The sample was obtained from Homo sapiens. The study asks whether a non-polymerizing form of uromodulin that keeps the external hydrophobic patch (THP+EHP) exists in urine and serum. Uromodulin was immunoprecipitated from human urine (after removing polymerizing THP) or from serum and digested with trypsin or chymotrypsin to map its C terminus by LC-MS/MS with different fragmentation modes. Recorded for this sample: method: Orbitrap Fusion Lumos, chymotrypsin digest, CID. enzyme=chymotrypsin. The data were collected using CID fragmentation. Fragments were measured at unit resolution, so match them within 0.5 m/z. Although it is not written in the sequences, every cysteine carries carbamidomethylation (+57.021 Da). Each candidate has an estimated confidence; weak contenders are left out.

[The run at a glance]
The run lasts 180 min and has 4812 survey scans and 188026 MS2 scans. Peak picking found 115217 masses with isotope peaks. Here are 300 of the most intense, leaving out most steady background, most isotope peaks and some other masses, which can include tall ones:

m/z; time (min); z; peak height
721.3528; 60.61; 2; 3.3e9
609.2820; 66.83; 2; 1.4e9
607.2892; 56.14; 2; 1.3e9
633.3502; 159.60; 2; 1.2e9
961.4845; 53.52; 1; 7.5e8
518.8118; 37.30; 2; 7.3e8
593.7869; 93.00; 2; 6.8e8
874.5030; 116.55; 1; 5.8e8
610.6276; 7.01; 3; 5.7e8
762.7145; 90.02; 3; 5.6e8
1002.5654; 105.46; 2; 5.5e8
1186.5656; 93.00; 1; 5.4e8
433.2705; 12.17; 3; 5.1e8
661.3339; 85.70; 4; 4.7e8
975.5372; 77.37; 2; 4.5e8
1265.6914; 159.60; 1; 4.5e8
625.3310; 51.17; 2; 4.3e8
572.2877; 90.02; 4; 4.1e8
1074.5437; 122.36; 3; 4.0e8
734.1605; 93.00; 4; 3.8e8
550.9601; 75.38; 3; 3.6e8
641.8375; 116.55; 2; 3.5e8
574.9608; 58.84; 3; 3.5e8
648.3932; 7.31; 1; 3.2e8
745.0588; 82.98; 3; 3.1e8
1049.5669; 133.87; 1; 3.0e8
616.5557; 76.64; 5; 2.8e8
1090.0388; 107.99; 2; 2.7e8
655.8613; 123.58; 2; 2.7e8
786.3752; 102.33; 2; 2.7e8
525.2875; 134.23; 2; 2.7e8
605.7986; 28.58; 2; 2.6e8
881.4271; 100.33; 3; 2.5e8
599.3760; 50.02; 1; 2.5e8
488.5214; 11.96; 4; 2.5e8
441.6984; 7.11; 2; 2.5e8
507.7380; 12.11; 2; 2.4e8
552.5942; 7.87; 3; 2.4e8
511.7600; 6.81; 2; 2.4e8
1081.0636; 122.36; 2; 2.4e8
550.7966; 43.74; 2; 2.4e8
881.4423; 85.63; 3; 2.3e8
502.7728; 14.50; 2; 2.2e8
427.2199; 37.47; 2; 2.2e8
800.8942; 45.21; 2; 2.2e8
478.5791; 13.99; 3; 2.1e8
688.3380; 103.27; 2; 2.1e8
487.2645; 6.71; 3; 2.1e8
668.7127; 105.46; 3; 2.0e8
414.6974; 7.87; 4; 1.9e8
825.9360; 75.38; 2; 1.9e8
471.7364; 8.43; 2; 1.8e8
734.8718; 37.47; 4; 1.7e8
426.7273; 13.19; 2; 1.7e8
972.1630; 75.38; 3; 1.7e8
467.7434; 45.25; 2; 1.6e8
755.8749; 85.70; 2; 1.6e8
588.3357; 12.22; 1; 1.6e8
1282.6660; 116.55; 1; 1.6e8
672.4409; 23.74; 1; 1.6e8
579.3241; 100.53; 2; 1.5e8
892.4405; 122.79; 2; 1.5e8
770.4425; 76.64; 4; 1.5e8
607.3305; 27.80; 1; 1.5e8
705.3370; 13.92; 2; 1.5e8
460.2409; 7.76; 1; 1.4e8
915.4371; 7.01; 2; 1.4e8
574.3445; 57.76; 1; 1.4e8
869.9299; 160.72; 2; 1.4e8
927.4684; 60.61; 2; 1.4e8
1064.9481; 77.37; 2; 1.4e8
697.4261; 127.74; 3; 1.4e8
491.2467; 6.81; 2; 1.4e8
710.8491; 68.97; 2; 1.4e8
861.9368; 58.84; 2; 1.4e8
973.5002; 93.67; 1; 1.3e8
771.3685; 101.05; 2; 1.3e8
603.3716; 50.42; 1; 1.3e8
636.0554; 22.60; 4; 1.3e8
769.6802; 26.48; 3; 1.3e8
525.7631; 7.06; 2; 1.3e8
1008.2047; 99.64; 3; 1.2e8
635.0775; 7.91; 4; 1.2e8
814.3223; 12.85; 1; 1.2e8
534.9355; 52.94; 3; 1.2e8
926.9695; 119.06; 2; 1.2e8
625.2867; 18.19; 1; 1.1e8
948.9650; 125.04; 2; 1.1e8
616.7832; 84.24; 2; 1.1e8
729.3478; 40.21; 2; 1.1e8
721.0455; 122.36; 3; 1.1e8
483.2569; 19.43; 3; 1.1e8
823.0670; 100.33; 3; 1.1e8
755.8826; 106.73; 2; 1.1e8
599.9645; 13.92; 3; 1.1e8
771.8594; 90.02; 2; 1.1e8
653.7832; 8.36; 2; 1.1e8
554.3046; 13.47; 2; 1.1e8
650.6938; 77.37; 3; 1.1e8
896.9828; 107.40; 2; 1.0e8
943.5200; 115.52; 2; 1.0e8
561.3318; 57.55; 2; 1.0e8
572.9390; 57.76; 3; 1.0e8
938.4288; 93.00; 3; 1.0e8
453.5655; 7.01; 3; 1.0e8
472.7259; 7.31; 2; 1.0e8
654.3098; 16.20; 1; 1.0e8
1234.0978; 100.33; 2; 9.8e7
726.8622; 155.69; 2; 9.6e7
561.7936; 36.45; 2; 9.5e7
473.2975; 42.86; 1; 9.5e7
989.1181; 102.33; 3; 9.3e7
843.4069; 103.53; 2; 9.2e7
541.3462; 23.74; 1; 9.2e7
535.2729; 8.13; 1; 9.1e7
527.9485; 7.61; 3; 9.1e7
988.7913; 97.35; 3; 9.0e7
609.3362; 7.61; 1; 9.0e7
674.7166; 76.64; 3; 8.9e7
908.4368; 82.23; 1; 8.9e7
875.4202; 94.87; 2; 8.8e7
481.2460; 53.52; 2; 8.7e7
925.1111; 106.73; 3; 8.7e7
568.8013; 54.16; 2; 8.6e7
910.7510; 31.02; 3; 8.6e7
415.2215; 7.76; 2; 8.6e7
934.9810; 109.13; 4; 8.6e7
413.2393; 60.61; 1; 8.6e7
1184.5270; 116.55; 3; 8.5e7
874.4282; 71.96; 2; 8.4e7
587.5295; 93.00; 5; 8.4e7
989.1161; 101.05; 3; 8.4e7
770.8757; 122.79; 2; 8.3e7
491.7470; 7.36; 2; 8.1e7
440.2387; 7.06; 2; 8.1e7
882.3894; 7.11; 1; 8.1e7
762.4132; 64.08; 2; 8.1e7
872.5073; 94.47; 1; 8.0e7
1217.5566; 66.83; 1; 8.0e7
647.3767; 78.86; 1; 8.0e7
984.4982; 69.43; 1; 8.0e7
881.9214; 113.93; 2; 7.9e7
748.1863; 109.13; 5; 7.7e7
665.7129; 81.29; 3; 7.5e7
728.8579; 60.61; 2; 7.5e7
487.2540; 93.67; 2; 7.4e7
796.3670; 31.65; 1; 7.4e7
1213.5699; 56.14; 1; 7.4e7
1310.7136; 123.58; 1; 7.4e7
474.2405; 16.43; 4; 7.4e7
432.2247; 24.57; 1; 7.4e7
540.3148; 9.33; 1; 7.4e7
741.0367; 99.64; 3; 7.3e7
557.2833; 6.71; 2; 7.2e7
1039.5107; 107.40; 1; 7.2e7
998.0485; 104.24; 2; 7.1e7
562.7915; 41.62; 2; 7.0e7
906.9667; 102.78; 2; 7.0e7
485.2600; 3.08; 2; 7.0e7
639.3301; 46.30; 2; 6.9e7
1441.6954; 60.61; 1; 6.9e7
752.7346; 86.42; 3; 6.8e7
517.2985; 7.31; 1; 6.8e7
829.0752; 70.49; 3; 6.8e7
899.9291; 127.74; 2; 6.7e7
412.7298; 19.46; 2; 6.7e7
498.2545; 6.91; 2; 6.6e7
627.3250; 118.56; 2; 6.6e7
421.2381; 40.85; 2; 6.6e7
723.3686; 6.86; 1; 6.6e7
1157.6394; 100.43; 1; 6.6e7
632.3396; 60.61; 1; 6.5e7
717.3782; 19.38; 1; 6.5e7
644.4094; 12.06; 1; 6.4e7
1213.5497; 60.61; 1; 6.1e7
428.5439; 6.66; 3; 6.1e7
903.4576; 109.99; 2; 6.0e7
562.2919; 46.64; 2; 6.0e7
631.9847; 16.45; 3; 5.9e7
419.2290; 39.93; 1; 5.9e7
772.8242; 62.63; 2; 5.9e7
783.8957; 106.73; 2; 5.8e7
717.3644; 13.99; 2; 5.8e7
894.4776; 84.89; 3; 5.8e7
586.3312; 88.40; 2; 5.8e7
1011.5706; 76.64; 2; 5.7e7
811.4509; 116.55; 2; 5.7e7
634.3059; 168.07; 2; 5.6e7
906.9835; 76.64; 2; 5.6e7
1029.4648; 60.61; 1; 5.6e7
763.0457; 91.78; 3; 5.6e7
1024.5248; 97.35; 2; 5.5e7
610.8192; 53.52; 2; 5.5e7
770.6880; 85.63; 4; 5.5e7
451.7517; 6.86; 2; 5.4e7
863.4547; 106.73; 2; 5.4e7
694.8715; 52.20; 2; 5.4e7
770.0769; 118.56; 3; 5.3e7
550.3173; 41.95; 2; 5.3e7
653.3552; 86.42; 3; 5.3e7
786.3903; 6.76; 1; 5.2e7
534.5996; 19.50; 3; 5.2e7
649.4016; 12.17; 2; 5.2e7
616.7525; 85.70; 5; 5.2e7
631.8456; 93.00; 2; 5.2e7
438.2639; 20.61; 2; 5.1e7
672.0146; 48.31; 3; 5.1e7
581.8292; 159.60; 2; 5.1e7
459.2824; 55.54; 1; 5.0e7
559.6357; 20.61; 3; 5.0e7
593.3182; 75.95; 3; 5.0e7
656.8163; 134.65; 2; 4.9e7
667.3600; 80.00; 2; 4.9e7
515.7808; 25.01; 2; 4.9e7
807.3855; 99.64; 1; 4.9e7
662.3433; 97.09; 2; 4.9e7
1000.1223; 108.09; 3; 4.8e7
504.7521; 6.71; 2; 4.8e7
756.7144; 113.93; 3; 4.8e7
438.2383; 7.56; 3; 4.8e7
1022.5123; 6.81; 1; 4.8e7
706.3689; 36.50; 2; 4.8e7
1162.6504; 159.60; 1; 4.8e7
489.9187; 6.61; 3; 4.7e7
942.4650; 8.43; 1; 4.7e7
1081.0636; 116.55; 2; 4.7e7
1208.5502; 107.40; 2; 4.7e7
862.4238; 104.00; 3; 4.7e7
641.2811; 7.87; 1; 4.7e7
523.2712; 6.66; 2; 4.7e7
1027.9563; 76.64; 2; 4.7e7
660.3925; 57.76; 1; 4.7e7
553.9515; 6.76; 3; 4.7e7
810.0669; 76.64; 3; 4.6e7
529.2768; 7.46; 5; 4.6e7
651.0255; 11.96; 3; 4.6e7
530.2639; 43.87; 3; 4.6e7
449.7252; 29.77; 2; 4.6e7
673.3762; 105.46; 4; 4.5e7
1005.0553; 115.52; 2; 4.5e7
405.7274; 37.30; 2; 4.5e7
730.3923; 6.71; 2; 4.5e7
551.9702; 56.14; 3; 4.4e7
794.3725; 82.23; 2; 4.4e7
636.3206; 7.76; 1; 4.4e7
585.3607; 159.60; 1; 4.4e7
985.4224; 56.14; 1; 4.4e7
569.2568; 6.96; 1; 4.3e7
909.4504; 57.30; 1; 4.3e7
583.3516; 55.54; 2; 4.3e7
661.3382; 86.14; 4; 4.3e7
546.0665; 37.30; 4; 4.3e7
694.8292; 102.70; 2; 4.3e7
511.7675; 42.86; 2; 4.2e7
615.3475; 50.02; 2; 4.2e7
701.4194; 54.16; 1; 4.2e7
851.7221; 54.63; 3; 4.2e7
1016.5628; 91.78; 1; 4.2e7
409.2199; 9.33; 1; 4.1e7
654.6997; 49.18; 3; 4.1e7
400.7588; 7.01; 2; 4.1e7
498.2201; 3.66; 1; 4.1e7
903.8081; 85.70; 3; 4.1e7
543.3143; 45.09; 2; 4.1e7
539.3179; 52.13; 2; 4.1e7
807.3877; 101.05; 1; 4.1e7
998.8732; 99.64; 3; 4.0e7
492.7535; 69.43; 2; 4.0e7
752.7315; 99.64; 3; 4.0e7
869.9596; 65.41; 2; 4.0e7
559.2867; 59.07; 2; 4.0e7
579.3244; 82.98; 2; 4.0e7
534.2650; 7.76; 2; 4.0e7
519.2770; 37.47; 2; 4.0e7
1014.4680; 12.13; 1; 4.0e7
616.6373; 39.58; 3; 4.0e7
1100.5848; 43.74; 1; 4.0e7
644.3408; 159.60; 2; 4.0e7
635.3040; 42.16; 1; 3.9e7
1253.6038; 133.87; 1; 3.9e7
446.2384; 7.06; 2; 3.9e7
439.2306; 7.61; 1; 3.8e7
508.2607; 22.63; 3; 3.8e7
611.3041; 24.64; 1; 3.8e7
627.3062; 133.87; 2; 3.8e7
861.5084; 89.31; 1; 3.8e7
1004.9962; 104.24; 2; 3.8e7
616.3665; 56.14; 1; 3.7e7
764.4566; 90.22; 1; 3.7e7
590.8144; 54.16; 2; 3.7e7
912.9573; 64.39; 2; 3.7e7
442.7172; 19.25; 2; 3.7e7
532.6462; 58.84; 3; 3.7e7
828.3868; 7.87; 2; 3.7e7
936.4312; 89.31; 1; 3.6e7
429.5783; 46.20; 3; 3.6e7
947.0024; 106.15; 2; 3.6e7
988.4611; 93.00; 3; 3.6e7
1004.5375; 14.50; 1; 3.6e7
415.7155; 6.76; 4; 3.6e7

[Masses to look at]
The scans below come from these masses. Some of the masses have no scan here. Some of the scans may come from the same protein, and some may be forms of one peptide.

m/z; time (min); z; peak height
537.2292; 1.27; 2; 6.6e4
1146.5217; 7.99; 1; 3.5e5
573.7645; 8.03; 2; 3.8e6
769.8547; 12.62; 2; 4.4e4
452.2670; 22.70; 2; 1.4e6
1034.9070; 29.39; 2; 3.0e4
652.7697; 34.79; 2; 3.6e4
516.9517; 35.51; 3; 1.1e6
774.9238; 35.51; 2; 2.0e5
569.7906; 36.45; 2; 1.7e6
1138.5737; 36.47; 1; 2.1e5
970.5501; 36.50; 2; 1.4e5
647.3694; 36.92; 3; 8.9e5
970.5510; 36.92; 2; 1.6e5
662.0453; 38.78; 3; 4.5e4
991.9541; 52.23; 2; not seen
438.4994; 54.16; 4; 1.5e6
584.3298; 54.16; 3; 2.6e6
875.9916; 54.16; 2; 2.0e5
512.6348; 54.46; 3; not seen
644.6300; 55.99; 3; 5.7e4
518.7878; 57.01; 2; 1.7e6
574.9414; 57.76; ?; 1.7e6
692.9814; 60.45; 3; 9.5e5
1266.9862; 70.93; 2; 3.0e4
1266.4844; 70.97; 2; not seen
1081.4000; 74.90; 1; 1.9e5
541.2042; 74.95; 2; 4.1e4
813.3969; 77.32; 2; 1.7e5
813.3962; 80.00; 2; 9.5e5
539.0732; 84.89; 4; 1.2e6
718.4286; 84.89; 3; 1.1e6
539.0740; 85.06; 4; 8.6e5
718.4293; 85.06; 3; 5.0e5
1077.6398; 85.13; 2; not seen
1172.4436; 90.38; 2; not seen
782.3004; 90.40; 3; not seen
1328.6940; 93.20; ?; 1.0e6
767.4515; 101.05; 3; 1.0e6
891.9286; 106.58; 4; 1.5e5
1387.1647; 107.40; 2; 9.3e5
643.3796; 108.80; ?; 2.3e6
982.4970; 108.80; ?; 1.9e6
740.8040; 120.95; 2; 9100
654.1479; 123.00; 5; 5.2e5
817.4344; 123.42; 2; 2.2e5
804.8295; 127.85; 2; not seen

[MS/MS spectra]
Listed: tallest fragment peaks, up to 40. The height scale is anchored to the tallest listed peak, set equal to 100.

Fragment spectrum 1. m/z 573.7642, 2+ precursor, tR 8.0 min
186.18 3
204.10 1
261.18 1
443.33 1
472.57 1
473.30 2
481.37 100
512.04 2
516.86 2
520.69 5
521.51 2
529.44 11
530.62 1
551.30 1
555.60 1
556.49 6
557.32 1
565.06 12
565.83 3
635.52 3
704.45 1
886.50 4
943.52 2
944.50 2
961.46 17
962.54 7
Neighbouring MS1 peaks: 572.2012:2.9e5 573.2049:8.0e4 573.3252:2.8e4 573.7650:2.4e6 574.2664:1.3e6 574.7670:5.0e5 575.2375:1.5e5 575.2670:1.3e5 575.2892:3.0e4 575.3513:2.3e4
Sequence: NAPCSKDLGNA
Posterior probability: 0.99
Also possible: none
Marked peaks: 261.18 -> y3, 961.46 -> y9, 481.37 -> y9^2+, 516.86 -> y10^2+, 886.50 -> b8, 529.44 -> b10^2+, 565.06 -> precursor-H2O^2+, 962.54 -> y9 isotope

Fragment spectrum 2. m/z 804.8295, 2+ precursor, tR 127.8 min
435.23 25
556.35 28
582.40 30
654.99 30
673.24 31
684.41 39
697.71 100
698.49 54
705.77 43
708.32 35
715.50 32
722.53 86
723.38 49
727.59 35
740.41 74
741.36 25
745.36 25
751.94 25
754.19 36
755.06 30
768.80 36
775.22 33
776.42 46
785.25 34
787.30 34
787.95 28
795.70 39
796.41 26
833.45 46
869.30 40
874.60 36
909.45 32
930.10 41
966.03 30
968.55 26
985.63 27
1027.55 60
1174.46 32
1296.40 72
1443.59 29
Sequence: DGFDFGDDPSDKFF
Posterior probability: 0.99
Also possible: none
Marked peaks: 556.35 -> y4, 740.41 -> y6, 1027.55 -> y9, 1174.46 -> y10, 435.23 -> b4, 582.40 -> b5, 754.19 -> b7, 869.30 -> b8, 1296.40 -> b12, 1443.59 -> b13, 795.70 -> precursor-H2O^2+, 741.36 -> y6 isotope

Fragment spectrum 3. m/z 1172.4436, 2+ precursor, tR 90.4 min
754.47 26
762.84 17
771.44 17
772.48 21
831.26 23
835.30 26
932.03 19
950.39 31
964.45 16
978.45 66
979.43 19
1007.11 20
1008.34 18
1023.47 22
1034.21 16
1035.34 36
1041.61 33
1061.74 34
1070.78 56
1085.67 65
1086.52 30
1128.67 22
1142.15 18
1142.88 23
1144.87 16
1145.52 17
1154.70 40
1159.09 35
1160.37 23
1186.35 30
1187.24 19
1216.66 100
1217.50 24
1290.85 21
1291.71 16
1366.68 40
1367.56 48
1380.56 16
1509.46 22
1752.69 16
Sequence: DNDNDKFEGNCAEQDGSGWW
Posterior probability: 0.90
Also possible: none
Marked peaks: 835.30 -> y7, 964.45 -> y8, 978.45 -> b8, 1380.56 -> b12, 1509.46 -> b13, 831.26 -> b7-H2O, 950.39 -> a8, 1035.34 -> y9 or b9, 1752.69 -> b15 or y15-H2O, 979.43 -> b8 isotope

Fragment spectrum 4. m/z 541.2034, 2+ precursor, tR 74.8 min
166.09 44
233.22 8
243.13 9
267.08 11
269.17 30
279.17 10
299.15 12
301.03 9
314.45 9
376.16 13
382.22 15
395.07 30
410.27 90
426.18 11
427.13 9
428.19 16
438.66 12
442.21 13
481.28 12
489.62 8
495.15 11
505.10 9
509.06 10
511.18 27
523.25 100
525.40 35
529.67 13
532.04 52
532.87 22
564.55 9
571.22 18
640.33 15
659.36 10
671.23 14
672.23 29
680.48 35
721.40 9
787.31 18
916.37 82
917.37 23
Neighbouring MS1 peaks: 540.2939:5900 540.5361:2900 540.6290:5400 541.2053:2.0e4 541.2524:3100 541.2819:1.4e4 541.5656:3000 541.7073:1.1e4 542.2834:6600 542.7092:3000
Sequence: DYYETDEF
Posterior probability: 0.99
Also possible: none
Marked peaks: 166.09 -> y1, 410.27 -> y3, 511.18 -> y4, 640.33 -> y5, 279.17 -> b2, 442.21 -> b3, 571.22 -> b4, 672.23 -> b5, 787.31 -> b6, 916.37 -> b7, 532.04 -> precursor-H2O^2+, 917.37 -> b7 isotope

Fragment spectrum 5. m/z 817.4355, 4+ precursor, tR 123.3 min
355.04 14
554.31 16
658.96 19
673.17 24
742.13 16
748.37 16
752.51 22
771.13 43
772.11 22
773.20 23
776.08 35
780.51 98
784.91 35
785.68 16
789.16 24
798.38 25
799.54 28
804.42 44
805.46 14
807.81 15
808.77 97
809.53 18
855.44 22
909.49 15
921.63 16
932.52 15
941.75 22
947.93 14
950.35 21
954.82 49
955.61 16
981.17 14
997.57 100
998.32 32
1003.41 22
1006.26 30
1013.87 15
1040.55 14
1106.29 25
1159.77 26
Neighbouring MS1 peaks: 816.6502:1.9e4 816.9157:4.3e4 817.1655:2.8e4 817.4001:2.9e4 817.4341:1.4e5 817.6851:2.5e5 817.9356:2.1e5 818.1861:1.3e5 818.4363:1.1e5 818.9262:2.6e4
Sequence: QTKVDKDLQSLEDILHQVEN(+0.98)KTSEVKQL
Posterior probability: 0.35
Also possible: QTKVDKDLQSLEDILHQVENKTSEVKQ(+0.98)L - 0.25; QTKVDKDLQSLEDILHQ(+0.98)VENKTSEVKQL - 0.15
Marked peaks for the leading candidate: 804.42 -> y7, 771.13 -> y13^2+, 941.75 -> y16^2+, 1006.26 -> y17^2+, 1106.29 -> y19^2+, 780.51 -> y20^3+, 807.81 -> b14^2+, 1003.41 -> b26^3+, 554.31 -> b5-H2O, 798.38 -> b7-NH3 or b14-H2O^2+, 932.52 -> y8 or b16^2+, 805.46 -> y7 isotope

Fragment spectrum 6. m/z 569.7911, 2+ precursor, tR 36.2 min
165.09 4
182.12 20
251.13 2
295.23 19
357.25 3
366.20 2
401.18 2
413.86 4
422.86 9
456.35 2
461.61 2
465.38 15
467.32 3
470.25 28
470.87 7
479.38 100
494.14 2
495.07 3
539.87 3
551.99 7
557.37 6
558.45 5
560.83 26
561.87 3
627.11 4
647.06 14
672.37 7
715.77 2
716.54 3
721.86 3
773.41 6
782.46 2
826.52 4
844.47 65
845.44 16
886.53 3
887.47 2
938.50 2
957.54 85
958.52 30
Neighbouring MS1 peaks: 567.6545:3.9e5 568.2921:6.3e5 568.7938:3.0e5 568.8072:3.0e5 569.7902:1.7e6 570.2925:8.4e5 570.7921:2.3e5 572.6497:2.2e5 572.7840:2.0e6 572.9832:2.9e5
Sequence: SLRAEDTALY
Posterior probability: 0.99
Also possible: none
Marked peaks: 182.12 -> y1, 295.23 -> y2, 366.20 -> y3, 467.32 -> y4, 782.46 -> y7, 938.50 -> y8, 357.25 -> b3, 557.37 -> b5, 672.37 -> b6, 773.41 -> b7, 844.47 -> b8, 422.86 -> b8^2+, 957.54 -> b9, 479.38 -> b9^2+, 165.09 -> y1-NH3, 826.52 -> b8-H2O, 560.83 -> precursor-H2O^2+, 845.44 -> b8 isotope, 958.52 -> b9 isotope

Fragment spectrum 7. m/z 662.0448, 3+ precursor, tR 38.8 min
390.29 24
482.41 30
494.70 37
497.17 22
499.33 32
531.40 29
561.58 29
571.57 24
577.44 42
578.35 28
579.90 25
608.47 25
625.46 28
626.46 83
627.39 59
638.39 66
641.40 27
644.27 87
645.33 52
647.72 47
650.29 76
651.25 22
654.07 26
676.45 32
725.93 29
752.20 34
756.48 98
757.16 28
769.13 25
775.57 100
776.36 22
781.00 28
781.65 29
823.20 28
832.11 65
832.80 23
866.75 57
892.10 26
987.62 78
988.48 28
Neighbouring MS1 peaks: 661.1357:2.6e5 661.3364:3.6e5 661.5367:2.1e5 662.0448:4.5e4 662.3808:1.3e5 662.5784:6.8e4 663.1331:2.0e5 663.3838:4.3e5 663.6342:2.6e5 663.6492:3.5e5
Sequence: TRKVPQVSTPTLVEVSRS
Posterior probability: 0.60
Also possible: none
Marked peaks: 577.44 -> y5, 676.45 -> y6, 987.62 -> y9, 494.70 -> y9^2+, 499.33 -> b9^2+, 769.13 -> b14^2+, 781.65 -> a7, 988.48 -> y9 isotope

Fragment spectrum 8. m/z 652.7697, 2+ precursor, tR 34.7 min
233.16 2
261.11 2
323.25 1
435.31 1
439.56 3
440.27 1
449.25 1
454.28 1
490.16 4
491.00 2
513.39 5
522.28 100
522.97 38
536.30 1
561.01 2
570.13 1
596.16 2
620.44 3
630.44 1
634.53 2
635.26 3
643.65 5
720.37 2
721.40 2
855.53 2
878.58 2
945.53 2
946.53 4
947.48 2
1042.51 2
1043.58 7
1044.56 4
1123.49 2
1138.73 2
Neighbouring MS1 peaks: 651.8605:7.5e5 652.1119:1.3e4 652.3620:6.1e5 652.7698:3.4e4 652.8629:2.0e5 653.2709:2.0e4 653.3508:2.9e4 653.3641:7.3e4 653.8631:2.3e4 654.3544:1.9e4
Sequence: none found

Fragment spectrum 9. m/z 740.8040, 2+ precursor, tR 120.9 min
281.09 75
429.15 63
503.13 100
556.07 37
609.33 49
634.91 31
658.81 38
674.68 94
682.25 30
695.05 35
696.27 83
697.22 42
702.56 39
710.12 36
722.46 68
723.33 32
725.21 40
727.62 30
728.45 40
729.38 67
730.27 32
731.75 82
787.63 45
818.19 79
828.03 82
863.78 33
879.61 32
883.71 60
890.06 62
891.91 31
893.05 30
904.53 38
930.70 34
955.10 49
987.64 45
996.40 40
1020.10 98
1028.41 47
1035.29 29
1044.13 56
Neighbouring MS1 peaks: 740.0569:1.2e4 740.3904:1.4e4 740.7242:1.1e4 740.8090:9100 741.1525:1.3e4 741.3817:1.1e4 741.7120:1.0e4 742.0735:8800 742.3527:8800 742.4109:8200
Sequence: AYFAGGDAGDAFDGF
Posterior probability: 0.90
Also possible: none
Marked peaks: 556.07 -> y5, 728.45 -> y7, 1028.41 -> y11, 682.25 -> b7, 996.40 -> b11, 731.75 -> precursor-H2O^2+

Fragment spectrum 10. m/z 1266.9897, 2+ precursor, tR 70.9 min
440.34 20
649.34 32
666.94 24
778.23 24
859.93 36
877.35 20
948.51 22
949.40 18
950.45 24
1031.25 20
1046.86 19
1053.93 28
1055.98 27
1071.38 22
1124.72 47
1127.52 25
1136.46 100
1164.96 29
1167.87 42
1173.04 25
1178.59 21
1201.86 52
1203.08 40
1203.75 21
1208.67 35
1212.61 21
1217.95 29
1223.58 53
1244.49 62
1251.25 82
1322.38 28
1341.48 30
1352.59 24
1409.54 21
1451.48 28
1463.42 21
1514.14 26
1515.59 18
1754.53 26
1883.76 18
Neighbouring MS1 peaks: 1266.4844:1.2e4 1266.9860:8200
Sequence: STWDNDNDKFEGNCAEQDGSGW selected as M+1
Posterior probability: 0.85
Also possible: none
Marked peaks: 649.34 -> y6, 778.23 -> y7, 948.51 -> b8, 1223.58 -> b10, 1352.59 -> b11, 1409.54 -> b12, 1883.76 -> b16

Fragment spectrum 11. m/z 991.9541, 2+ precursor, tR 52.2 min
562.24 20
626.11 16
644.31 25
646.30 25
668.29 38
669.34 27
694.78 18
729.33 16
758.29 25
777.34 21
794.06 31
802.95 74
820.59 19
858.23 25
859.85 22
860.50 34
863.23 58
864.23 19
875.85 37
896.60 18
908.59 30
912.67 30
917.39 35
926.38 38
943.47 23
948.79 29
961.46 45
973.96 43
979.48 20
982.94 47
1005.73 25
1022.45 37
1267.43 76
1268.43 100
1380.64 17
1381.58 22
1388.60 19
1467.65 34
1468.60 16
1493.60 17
Sequence: TYNPDESSKPNM(+15.99)IDAATL
Posterior probability: 0.90
Also possible: none
Marked peaks: 961.46 -> y9, 802.95 -> y15^2+, 859.85 -> y16^2+, 1022.45 -> b9, 1380.64 -> b12, 1493.60 -> b13, 875.85 -> b16^2+, 926.38 -> b17^2+, 943.47 -> y9-H2O, 982.94 -> precursor-H2O^2+

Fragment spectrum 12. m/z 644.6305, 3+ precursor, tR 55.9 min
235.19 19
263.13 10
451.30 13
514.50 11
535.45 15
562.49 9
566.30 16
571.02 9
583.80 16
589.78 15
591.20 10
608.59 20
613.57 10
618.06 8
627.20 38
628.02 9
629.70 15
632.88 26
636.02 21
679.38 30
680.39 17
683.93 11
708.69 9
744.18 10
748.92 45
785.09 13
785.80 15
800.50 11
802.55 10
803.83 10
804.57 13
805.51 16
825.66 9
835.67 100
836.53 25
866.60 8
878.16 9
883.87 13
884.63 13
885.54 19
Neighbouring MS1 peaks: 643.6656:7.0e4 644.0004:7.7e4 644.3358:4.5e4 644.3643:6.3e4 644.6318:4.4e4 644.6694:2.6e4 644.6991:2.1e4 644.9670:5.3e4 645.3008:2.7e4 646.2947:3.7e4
Sequence: YVATRDNCCILDERF
Posterior probability: 0.99
Also possible: none
Marked peaks: 451.30 -> y3, 566.30 -> y4, 679.38 -> y5, 748.92 -> y11^2+, 835.67 -> y13^2+, 263.13 -> b2, 591.20 -> b5, 571.02 -> b9^2+, 627.20 -> b10^2+, 683.93 -> b11^2+, 883.87 -> b14^2+, 235.19 -> a2, 680.39 -> y5 isotope

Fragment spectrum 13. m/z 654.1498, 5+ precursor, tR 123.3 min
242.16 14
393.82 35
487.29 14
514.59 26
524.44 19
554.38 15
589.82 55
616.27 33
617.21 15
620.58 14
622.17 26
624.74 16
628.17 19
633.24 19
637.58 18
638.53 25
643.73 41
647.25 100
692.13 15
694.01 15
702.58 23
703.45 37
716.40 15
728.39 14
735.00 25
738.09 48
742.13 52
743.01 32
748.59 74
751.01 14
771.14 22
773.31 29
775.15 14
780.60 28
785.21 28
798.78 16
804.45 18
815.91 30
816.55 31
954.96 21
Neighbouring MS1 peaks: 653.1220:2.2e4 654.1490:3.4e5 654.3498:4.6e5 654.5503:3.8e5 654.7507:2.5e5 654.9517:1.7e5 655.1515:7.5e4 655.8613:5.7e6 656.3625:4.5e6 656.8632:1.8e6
Sequence: QTKVDKDLQSLEDILHQVEN(+0.98)KTSEVKQL
Posterior probability: 0.40
Also possible: QTKVDKDLQSLEDILHQ(+0.98)VENKTSEVKQL - 0.20; QTKVDKDLQ(+0.98)SLEDILHQVENKTSEVKQL - 0.10; Q(+0.98)TKVDKDLQSLEDILHQVENKTSEVKQL - 0.05
Marked peaks for the leading candidate: 487.29 -> y4, 616.27 -> y5, 703.45 -> y6, 804.45 -> y7, 524.44 -> y9^2+, 638.53 -> y11^2+, 702.58 -> y12^2+, 771.14 -> y13^2+, 589.82 -> y15^3+, 628.17 -> y16^3+, 738.09 -> y19^3+, 780.60 -> y20^3+, 751.01 -> b13^2+, 242.16 -> y2-H2O, 554.38 -> b5-H2O, 622.17 -> b16^3+ or y16-H2O^3+, 617.21 -> y5 isotope

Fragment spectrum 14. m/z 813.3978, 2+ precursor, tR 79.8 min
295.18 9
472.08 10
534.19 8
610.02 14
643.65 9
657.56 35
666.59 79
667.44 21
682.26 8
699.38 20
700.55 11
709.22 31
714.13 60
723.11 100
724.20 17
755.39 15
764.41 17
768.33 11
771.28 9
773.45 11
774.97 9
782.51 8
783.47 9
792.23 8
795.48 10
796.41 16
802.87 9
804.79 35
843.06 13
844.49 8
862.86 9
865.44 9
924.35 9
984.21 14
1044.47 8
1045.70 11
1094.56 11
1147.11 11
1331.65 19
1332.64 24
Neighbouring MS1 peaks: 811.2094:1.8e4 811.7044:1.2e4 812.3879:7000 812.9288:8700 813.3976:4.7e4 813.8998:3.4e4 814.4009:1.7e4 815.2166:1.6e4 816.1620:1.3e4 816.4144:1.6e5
Sequence: LQMN(+0.98)SLRAEDTALY
Posterior probability: 0.35
Also possible: LQ(+0.98)MNSLRAEDTALY - 0.35
Marked peaks for the leading candidate: 295.18 -> y2, 782.51 -> y7, 844.49 -> b7, 1044.47 -> b9, 1331.65 -> b12, 666.59 -> b12^2+, 723.11 -> b13^2+, 764.41 -> y7-H2O, 657.56 -> b12-H2O^2+, 804.79 -> precursor-H2O^2+

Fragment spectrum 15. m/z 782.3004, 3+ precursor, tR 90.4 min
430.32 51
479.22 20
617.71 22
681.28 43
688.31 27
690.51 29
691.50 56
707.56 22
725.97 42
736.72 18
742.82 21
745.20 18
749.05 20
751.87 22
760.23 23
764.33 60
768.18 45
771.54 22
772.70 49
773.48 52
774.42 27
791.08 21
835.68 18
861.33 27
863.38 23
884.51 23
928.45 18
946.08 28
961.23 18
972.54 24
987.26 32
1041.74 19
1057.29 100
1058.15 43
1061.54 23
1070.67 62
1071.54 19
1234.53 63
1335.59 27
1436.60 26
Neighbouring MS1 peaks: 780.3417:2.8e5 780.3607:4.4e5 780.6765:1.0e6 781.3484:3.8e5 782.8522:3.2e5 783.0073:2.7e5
Sequence: DNDNDKFEGNCAEQDGSGWW selected as M+1
Posterior probability: 0.55
Also possible: none
Marked peaks: 1070.67 -> b19^2+, 430.32 -> y3-H2O, 961.23 -> b8-NH3, 1061.54 -> b19-H2O^2+

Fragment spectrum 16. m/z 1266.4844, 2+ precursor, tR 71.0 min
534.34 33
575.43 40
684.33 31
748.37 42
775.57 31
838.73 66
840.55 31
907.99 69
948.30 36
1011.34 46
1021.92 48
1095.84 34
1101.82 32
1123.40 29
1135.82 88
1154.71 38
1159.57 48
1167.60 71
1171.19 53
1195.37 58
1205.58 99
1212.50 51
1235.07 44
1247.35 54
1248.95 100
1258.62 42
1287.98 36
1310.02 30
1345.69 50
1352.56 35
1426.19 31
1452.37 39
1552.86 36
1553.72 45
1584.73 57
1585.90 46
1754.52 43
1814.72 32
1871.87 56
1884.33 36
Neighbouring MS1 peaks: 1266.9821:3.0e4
Sequence: STWDNDNDKFEGNCAEQDGSGW
Posterior probability: 0.90
Also possible: none
Marked peaks: 1123.40 -> y10, 1584.73 -> y14, 1021.92 -> y18^2+, 948.30 -> b8, 1352.56 -> b11, 1754.52 -> b15, 1205.58 -> b10-H2O, 1585.90 -> y14 isotope

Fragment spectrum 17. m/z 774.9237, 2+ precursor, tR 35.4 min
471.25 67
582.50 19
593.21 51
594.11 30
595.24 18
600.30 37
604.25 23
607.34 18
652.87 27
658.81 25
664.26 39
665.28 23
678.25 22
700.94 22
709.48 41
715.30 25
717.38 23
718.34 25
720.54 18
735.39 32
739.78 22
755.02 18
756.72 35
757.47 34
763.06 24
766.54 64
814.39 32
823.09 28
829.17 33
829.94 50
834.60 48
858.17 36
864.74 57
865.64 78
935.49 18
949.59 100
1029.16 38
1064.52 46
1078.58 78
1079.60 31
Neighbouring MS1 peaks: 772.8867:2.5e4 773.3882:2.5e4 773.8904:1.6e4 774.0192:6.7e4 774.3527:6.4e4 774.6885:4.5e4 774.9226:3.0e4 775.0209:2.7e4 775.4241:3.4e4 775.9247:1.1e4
Sequence: DKLKHLVDEPQNL
Posterior probability: 0.99
Also possible: none
Marked peaks: 471.25 -> y4, 600.30 -> y5, 715.30 -> y6, 814.39 -> y7, 1064.52 -> y9, 735.39 -> b6, 834.60 -> b7, 949.59 -> b8, 1078.58 -> b9, 709.48 -> b12^2+, 718.34 -> b6-NH3, 717.38 -> y12^2+ or b6-H2O, 1079.60 -> b9 isotope

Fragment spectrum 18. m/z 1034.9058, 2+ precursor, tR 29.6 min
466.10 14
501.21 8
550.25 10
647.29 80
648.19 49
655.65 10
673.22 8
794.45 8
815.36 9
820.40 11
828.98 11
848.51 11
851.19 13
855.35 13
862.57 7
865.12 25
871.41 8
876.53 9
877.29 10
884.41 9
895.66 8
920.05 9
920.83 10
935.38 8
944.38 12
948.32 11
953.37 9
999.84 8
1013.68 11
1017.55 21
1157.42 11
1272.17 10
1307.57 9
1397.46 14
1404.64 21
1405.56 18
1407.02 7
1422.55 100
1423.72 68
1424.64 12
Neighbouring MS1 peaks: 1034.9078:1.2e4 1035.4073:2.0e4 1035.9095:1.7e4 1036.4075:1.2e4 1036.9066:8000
Sequence: EATLEECCAKDDPHACY
Posterior probability: 0.99
Also possible: none
Marked peaks: 550.25 -> y4, 647.29 -> y5, 877.29 -> y7, 884.41 -> y14^2+, 673.22 -> b6, 1307.57 -> b11, 1422.55 -> b12, 828.98 -> b14^2+, 944.38 -> b16^2+, 815.36 -> b7-H2O, 1404.64 -> b12-H2O, 1423.72 -> b12 isotope

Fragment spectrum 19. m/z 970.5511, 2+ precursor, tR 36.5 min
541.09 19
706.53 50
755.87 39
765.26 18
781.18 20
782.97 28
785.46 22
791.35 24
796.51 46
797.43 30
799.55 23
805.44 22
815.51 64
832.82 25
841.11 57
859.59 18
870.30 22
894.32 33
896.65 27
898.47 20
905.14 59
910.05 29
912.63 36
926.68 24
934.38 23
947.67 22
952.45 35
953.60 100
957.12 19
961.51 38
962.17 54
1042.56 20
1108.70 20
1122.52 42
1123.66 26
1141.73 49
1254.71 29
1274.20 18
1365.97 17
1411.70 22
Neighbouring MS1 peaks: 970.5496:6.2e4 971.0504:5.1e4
Sequence: NSNNQKIVNLKEKVAQL
Posterior probability: 0.99
Also possible: none
Marked peaks: 815.51 -> y7, 1042.56 -> y9, 1141.73 -> y10, 1254.71 -> y11, 870.30 -> y15^2+, 799.55 -> b7, 898.47 -> b8, 805.44 -> b14^2+, 841.11 -> b15^2+, 905.14 -> b16^2+, 541.09 -> b5-NH3, 1108.70 -> b10-NH3, 755.87 -> y13^2+ or b13^2+, 961.51 -> precursor-H2O^2+

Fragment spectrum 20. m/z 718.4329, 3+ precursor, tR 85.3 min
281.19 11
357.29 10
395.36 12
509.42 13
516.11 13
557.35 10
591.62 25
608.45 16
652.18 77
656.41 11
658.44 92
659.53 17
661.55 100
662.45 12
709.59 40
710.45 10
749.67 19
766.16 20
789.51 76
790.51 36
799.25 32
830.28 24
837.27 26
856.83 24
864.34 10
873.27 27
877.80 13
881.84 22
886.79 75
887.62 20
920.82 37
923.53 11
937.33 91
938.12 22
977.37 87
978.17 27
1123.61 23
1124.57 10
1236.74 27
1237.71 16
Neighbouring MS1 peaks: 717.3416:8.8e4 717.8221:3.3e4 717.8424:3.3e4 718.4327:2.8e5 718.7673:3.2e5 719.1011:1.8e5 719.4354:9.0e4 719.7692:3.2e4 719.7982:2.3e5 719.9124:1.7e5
Sequence: TVLQDVPVRDLKPAIVKVY
Posterior probability: 0.90
Also possible: none
Marked peaks: 281.19 -> y2, 789.51 -> y7, 395.36 -> y7^2+, 516.11 -> y9^2+, 749.67 -> y13^2+, 799.25 -> y14^2+, 856.83 -> y15^2+, 920.82 -> y16^2+, 977.37 -> y17^2+, 557.35 -> b5, 656.41 -> b6, 1123.61 -> b10, 1236.74 -> b11, 873.27 -> b16^2+, 937.33 -> b17^2+, 658.44 -> b18^3+, 790.51 -> y7 isotope, 1124.57 -> b10 isotope, 1237.71 -> b11 isotope

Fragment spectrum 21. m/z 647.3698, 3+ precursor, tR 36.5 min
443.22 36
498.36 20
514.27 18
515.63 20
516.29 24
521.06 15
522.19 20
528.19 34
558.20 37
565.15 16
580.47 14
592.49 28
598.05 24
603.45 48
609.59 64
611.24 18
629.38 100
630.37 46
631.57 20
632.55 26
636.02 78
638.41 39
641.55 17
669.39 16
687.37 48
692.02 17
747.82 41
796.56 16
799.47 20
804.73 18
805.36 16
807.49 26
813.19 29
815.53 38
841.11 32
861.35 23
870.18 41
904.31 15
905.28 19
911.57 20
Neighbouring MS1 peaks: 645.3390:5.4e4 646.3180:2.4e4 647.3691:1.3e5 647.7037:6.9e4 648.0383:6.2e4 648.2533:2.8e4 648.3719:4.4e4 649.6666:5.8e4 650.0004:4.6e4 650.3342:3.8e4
The same neutral mass as scan 19, at another charge and at about the same time. Recurring here: scan 19's b7, b14^2+, b15^2+, y7 and y15^2+.
Sequence: NSNNQKIVNLKEKVAQL
Posterior probability: 0.99
Also possible: none
Marked peaks: 687.37 -> y6, 815.53 -> y7, 522.19 -> y9^2+, 813.19 -> y14^2+, 870.18 -> y15^2+, 580.47 -> y15^3+, 609.59 -> y16^3+, 799.47 -> b7, 805.36 -> b14^2+, 841.11 -> b15^2+, 796.56 -> b14-H2O^2+, 558.20 -> y5 or b5, 669.39 -> y6-H2O or b6-NH3, 692.02 -> b12^2+ or y12^2+, 641.55 -> precursor-H2O^3+

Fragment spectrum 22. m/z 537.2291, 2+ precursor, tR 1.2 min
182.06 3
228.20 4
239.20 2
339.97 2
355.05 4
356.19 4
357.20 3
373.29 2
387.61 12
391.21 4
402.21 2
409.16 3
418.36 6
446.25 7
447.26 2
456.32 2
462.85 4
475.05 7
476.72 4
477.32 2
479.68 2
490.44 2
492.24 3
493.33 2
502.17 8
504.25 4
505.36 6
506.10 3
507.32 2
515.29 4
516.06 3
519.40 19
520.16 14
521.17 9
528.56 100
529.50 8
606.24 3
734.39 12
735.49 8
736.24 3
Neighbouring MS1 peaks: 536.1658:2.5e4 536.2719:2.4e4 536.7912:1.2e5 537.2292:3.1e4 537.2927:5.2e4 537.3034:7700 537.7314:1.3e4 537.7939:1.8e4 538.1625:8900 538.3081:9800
Sequence: RCECKTGY
Posterior probability: 0.99
Also possible: none
Marked peaks: 182.06 -> y1, 239.20 -> y2, 446.25 -> b3, 606.24 -> b4, 734.39 -> b5, 528.56 -> precursor-H2O^2+, 447.26 -> b3 isotope, 735.49 -> b5 isotope

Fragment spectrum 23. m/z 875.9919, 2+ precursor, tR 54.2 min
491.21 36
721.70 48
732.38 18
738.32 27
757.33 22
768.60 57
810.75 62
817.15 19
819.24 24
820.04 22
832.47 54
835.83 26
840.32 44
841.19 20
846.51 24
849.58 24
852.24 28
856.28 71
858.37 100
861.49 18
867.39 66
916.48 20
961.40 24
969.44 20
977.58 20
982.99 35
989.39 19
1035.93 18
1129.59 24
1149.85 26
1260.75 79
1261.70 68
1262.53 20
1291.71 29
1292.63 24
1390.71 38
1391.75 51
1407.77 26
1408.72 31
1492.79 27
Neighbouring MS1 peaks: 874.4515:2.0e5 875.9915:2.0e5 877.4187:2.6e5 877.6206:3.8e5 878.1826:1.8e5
Sequence: SQKFPKAEFVEVTKL
Posterior probability: 0.99
Also possible: none
Marked peaks: 1260.75 -> y11, 1407.77 -> y12, 768.60 -> y13^2+, 832.47 -> y14^2+, 491.21 -> b4, 916.48 -> b8, 1291.71 -> b11, 1390.71 -> b12, 867.39 -> precursor-H2O^2+, 1261.70 -> y11 isotope, 1292.63 -> b11 isotope

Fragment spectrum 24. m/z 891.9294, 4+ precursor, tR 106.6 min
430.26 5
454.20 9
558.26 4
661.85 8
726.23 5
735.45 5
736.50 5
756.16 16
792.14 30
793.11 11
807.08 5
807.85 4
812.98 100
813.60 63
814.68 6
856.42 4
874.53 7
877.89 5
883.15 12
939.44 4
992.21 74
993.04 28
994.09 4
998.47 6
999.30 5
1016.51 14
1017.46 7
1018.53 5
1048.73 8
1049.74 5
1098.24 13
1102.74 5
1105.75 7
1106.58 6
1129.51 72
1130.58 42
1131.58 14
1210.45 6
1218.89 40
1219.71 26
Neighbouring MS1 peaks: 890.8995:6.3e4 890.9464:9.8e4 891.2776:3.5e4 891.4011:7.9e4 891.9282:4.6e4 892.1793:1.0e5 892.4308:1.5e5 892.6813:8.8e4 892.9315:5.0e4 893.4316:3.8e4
Sequence: CIAEVEKDAIPENLPPLTADFAEDKDVCKNY
Posterior probability: 0.90
Also possible: none
Marked peaks: 992.21 -> y17^2+, 661.85 -> y17^3+, 1048.73 -> y18^2+, 1105.75 -> y19^2+, 1218.89 -> y21^2+, 812.98 -> y21^3+, 1098.24 -> y29^3+, 1016.51 -> b9, 1129.51 -> b10, 735.45 -> b13^2+, 792.14 -> b14^2+, 1017.46 -> b9 isotope, 1130.58 -> b10 isotope

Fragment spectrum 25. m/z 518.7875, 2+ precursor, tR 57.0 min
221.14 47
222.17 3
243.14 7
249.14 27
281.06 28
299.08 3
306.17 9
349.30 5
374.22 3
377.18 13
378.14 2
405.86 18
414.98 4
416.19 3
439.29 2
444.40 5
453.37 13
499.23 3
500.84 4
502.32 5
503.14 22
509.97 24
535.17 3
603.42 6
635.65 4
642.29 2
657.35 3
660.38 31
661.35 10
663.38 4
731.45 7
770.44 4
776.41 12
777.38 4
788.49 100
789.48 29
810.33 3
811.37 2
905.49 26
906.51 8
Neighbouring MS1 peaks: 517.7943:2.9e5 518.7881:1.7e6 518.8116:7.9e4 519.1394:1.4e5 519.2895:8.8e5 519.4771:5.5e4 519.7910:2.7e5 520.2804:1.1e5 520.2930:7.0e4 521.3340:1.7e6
Sequence: TFGAGTKLEL
Posterior probability: 0.99
Also possible: none
Marked peaks: 374.22 -> y3, 502.32 -> y4, 603.42 -> y5, 660.38 -> y6, 731.45 -> y7, 788.49 -> y8, 249.14 -> b2, 306.17 -> b3, 377.18 -> b4, 535.17 -> b6, 663.38 -> b7, 776.41 -> b8, 905.49 -> b9, 453.37 -> b9^2+, 243.14 -> y2-H2O, 770.44 -> y8-H2O, 221.14 -> a2, 349.30 -> a4, 509.97 -> precursor-H2O^2+, 378.14 -> b4 isotope, 661.35 -> y6 isotope, 777.38 -> b8 isotope, 789.48 -> y8 isotope, 906.51 -> b9 isotope

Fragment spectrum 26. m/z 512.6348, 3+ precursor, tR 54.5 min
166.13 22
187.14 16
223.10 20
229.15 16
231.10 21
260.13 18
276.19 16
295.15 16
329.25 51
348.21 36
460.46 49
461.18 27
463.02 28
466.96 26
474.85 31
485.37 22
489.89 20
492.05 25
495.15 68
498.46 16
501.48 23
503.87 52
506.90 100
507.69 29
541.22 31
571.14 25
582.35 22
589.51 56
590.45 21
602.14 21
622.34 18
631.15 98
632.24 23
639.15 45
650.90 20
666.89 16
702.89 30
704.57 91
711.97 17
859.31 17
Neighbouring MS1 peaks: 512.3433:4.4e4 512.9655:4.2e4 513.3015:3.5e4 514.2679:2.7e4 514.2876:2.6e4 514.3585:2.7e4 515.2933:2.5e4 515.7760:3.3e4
Sequence: KFPKAEFVEVTKL
Posterior probability: 0.99
Also possible: none
Marked peaks: 260.13 -> y2, 460.46 -> y4, 589.51 -> y5, 582.35 -> y10^2+, 631.15 -> y11^2+, 704.57 -> y12^2+, 276.19 -> b2, 187.14 -> b3^2+, 501.48 -> b4, 639.15 -> b11^2+, 702.89 -> b12^2+, 506.90 -> precursor-H2O^3+, 590.45 -> y5 isotope

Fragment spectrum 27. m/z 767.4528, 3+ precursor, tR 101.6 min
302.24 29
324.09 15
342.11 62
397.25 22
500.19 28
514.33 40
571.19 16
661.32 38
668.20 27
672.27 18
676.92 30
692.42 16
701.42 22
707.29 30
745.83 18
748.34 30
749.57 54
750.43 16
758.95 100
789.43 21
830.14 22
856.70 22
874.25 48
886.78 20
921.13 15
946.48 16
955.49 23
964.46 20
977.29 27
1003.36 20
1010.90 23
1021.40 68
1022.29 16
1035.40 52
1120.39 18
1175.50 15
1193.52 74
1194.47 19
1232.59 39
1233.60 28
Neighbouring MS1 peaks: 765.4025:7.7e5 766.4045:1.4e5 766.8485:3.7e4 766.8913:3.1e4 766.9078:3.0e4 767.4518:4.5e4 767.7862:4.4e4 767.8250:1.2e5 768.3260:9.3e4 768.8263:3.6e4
Relative to scan 20, the neutral mass is about 147.06 Da heavier. Recurring here: that scan's y7, y13^2+, y15^2+ and y17^2+. Moved by the same mass, divided by the ion's charge: that scan's b16^2+ to 946.48 (b17^2+ here), b17^2+ to 1010.90 (b18^2+ here), b18^3+ to 707.29 (b19^3+ here).
Sequence: FTVLQDVPVRDLKPAIVKVY
Posterior probability: 0.90
Also possible: none
Marked peaks: 789.43 -> y7, 749.57 -> y13^2+, 856.70 -> y15^2+, 977.29 -> y17^2+, 946.48 -> b17^2+, 1010.90 -> b18^2+, 707.29 -> b19^3+, 500.19 -> y13^3+ or b9^2+, 692.42 -> y6 or b12^2+, 701.42 -> y12^2+ or b19-H2O^3+

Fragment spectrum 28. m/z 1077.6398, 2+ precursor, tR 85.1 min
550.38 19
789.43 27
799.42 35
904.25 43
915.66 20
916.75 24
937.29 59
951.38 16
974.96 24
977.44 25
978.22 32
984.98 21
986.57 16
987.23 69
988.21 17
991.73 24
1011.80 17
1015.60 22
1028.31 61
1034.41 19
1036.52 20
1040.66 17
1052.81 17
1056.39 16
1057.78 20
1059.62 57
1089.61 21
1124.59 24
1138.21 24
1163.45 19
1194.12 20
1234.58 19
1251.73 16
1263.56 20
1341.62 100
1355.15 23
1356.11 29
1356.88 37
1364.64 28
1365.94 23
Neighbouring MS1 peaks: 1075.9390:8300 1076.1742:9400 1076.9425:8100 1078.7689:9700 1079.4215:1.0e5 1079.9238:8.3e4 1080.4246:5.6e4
Sequence: no confident match

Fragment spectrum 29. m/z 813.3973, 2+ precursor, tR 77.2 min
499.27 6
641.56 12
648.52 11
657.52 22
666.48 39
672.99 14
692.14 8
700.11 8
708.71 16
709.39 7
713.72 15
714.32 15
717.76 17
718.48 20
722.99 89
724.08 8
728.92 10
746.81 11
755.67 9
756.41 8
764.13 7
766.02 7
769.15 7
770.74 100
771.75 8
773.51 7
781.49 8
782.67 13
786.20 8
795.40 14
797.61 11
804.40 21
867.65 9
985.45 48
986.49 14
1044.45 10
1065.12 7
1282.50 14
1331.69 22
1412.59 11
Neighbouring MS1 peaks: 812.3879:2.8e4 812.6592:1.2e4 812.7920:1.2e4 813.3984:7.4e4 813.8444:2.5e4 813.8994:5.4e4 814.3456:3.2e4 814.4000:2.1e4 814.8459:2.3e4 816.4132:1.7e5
Sequence: LQ(+0.98)MNSLRAEDTALY
Posterior probability: 0.40
Also possible: LQMN(+0.98)SLRAEDTALY - 0.15
Marked peaks for the leading candidate: 1044.45 -> b9, 1331.69 -> b12, 666.48 -> b12^2+, 722.99 -> b13^2+, 804.40 -> precursor-H2O^2+

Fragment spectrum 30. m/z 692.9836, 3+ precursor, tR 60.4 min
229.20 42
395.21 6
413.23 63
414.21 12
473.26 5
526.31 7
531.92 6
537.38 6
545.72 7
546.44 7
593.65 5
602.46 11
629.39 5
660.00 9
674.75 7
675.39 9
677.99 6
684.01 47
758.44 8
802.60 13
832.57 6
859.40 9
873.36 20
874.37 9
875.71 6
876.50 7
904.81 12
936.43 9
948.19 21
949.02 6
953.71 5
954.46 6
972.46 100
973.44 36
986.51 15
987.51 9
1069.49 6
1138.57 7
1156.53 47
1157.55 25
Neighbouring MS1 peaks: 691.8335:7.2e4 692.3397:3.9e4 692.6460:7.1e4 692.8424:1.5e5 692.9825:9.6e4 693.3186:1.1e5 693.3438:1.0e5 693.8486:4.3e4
Sequence: VATRDNCCILDERFGSY selected as M+1
Posterior probability: 0.99
Also possible: none
Marked peaks: 473.26 -> y4, 629.39 -> y5, 758.44 -> y6, 873.36 -> y7, 986.51 -> y8, 953.71 -> y15^2+, 545.72 -> b9^2+, 802.60 -> b13^2+, 904.81 -> b15^2+, 948.19 -> b16^2+, 526.31 -> b5-NH3, 602.46 -> b10^2+ or y14^3+, 660.00 -> b11^2+ or y16^3+, 874.37 -> y7 isotope, 987.51 -> y8 isotope

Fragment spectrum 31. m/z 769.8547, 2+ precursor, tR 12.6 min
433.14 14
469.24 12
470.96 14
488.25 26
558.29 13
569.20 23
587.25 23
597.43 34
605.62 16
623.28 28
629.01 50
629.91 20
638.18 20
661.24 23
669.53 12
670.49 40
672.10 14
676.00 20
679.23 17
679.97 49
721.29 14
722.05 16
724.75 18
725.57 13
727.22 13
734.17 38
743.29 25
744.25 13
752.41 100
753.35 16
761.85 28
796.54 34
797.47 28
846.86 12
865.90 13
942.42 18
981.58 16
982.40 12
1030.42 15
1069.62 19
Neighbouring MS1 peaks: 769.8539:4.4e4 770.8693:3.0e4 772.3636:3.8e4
Sequence: LGRAAQAQGQSCEY
Posterior probability: 0.90
Also possible: none
Marked peaks: 558.29 -> y4, 743.29 -> y6, 942.42 -> y8, 469.24 -> b5, 597.43 -> b6, 796.54 -> b8, 981.58 -> b10, 744.25 -> y6 isotope, 982.40 -> b10 isotope

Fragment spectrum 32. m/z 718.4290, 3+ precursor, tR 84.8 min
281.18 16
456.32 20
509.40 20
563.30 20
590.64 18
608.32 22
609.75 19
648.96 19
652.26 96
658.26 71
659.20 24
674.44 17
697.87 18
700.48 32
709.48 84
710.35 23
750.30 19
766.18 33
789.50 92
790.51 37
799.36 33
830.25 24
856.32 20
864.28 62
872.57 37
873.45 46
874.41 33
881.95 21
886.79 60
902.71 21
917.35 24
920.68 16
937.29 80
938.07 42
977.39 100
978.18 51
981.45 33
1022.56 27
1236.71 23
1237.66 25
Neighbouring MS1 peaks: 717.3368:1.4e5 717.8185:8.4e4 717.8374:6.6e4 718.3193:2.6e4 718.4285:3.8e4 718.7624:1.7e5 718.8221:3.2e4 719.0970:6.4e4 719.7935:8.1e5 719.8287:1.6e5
The same precursor as scan 20 and at about the same time. Recurring here: that scan's b16^2+, b17^2+, b18^3+, y2, y7, y14^2+, y16^2+ and y17^2+.
Sequence: TVLQDVPVRDLKPAIVKVY
Posterior probability: 0.99
Also possible: none
Marked peaks: 281.18 -> y2, 789.50 -> y7, 917.35 -> y8, 799.36 -> y14^2+, 856.32 -> y15^2+, 920.68 -> y16^2+, 977.39 -> y17^2+, 1236.71 -> b11, 873.45 -> b16^2+, 937.29 -> b17^2+, 658.26 -> b18^3+, 790.51 -> y7 isotope

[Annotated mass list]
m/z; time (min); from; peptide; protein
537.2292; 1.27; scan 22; RCECKTGY; FBLN1
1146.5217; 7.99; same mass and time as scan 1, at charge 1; NAPCSKDLGNA; A2M
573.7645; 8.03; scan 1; NAPCSKDLGNA; A2M
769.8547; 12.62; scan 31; LGRAAQAQGQSCEY; FBLN1
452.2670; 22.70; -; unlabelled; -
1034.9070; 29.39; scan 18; EATLEECCAKDDPHACY; ALB of Bos taurus, a contaminant
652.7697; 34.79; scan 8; unlabelled; -
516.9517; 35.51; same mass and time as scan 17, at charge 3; DKLKHLVDEPQNL; ALB of Bos taurus, a contaminant
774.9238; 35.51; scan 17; DKLKHLVDEPQNL; ALB of Bos taurus, a contaminant
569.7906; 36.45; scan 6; SLRAEDTALY; IGHV3-9 (or a close relative)
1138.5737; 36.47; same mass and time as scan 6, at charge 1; SLRAEDTALY; IGHV3-9 (or a close relative)
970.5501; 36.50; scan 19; NSNNQKIVNLKEKVAQL; FGG
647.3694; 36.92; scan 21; NSNNQKIVNLKEKVAQL; FGG
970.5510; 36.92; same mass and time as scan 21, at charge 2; NSNNQKIVNLKEKVAQL; FGG
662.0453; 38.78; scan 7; TRKVPQVSTPTLVEVSRS (uncertain); ALB of Bos taurus, a contaminant, if the peptide is right
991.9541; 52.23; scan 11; TYNPDESSKPNM(+15.99)IDAATL; FGG
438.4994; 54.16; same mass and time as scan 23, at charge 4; SQKFPKAEFVEVTKL; ALB of Bos taurus, a contaminant
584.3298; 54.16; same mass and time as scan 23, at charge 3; SQKFPKAEFVEVTKL; ALB of Bos taurus, a contaminant
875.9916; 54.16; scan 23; SQKFPKAEFVEVTKL; ALB of Bos taurus, a contaminant
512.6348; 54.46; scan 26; KFPKAEFVEVTKL; ALB of Bos taurus, a contaminant
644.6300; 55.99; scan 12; YVATRDNCCILDERF; FGG
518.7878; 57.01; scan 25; TFGAGTKLEL; -
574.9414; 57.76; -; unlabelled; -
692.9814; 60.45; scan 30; VATRDNCCILDERFGSY selected as M+1; FGG
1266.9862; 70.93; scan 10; STWDNDNDKFEGNCAEQDGSGW selected as M+1; FGG
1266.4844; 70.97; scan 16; STWDNDNDKFEGNCAEQDGSGW; FGG
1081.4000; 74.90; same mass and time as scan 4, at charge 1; DYYETDEF; A2M
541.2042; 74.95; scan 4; DYYETDEF; A2M
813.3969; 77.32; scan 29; LQ(+0.98)MNSLRAEDTALY (only a guess); IGHV3-9 (or a close relative), if the peptide is right
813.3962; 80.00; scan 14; LQMN(+0.98)SLRAEDTALY (only a guess); IGHV3-9 (or a close relative), if the peptide is right
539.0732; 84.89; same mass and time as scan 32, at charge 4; TVLQDVPVRDLKPAIVKVY; A2M
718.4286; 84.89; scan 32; TVLQDVPVRDLKPAIVKVY; A2M
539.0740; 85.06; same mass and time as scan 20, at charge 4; TVLQDVPVRDLKPAIVKVY; A2M
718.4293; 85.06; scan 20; TVLQDVPVRDLKPAIVKVY; A2M
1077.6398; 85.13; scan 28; unlabelled; -
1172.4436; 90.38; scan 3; DNDNDKFEGNCAEQDGSGWW; FGG
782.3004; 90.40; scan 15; DNDNDKFEGNCAEQDGSGWW selected as M+1 (uncertain); FGG, if the peptide is right
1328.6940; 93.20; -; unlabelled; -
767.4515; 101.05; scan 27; FTVLQDVPVRDLKPAIVKVY; A2M
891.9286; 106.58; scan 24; CIAEVEKDAIPENLPPLTADFAEDKDVCKNY; ALB of Bos taurus, a contaminant
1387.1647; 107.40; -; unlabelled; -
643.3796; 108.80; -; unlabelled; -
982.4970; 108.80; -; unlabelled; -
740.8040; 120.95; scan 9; AYFAGGDAGDAFDGF; FGG
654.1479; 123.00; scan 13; QTKVDKDLQSLEDILHQVEN(+0.98)KTSEVKQL (only a guess); FGG, if the peptide is right
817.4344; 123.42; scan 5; QTKVDKDLQSLEDILHQVEN(+0.98)KTSEVKQL (only a guess); FGG, if the peptide is right
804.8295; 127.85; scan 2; DGFDFGDDPSDKFF; FGG

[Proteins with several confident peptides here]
- Scans 1, 4, 20, 27 and 32: 4 peptides of Alpha-2-macroglobulin (A2M, P01023). These scans cover residues 1431-1458 and 1464-1474 of its 1474 residues.
- Scans 2, 3, 9, 10, 11, 12, 16, 19, 21 and 30: 8 peptides of Fibrinogen gamma chain (FGG, P02679). These scans cover residues 27-44, 93-110, 141-157, 305-330 and 339-361 of its 453 residues. Scans 5, 13 and 15 may belong here too.
- Scans 17, 18, 23, 24 and 26: 5 peptides of Albumin (ALB, P02769, Bos taurus), a common contaminant. These scans cover residues 243-257, 312-342, 377-393 and 398-410 of its 607 residues. Scan 7 may belong here too.
- Scans 22 and 31: 2 peptides of Fibulin-1 (FBLN1, P23142). These scans cover residues 115-128 and 381-388 of its 703 residues.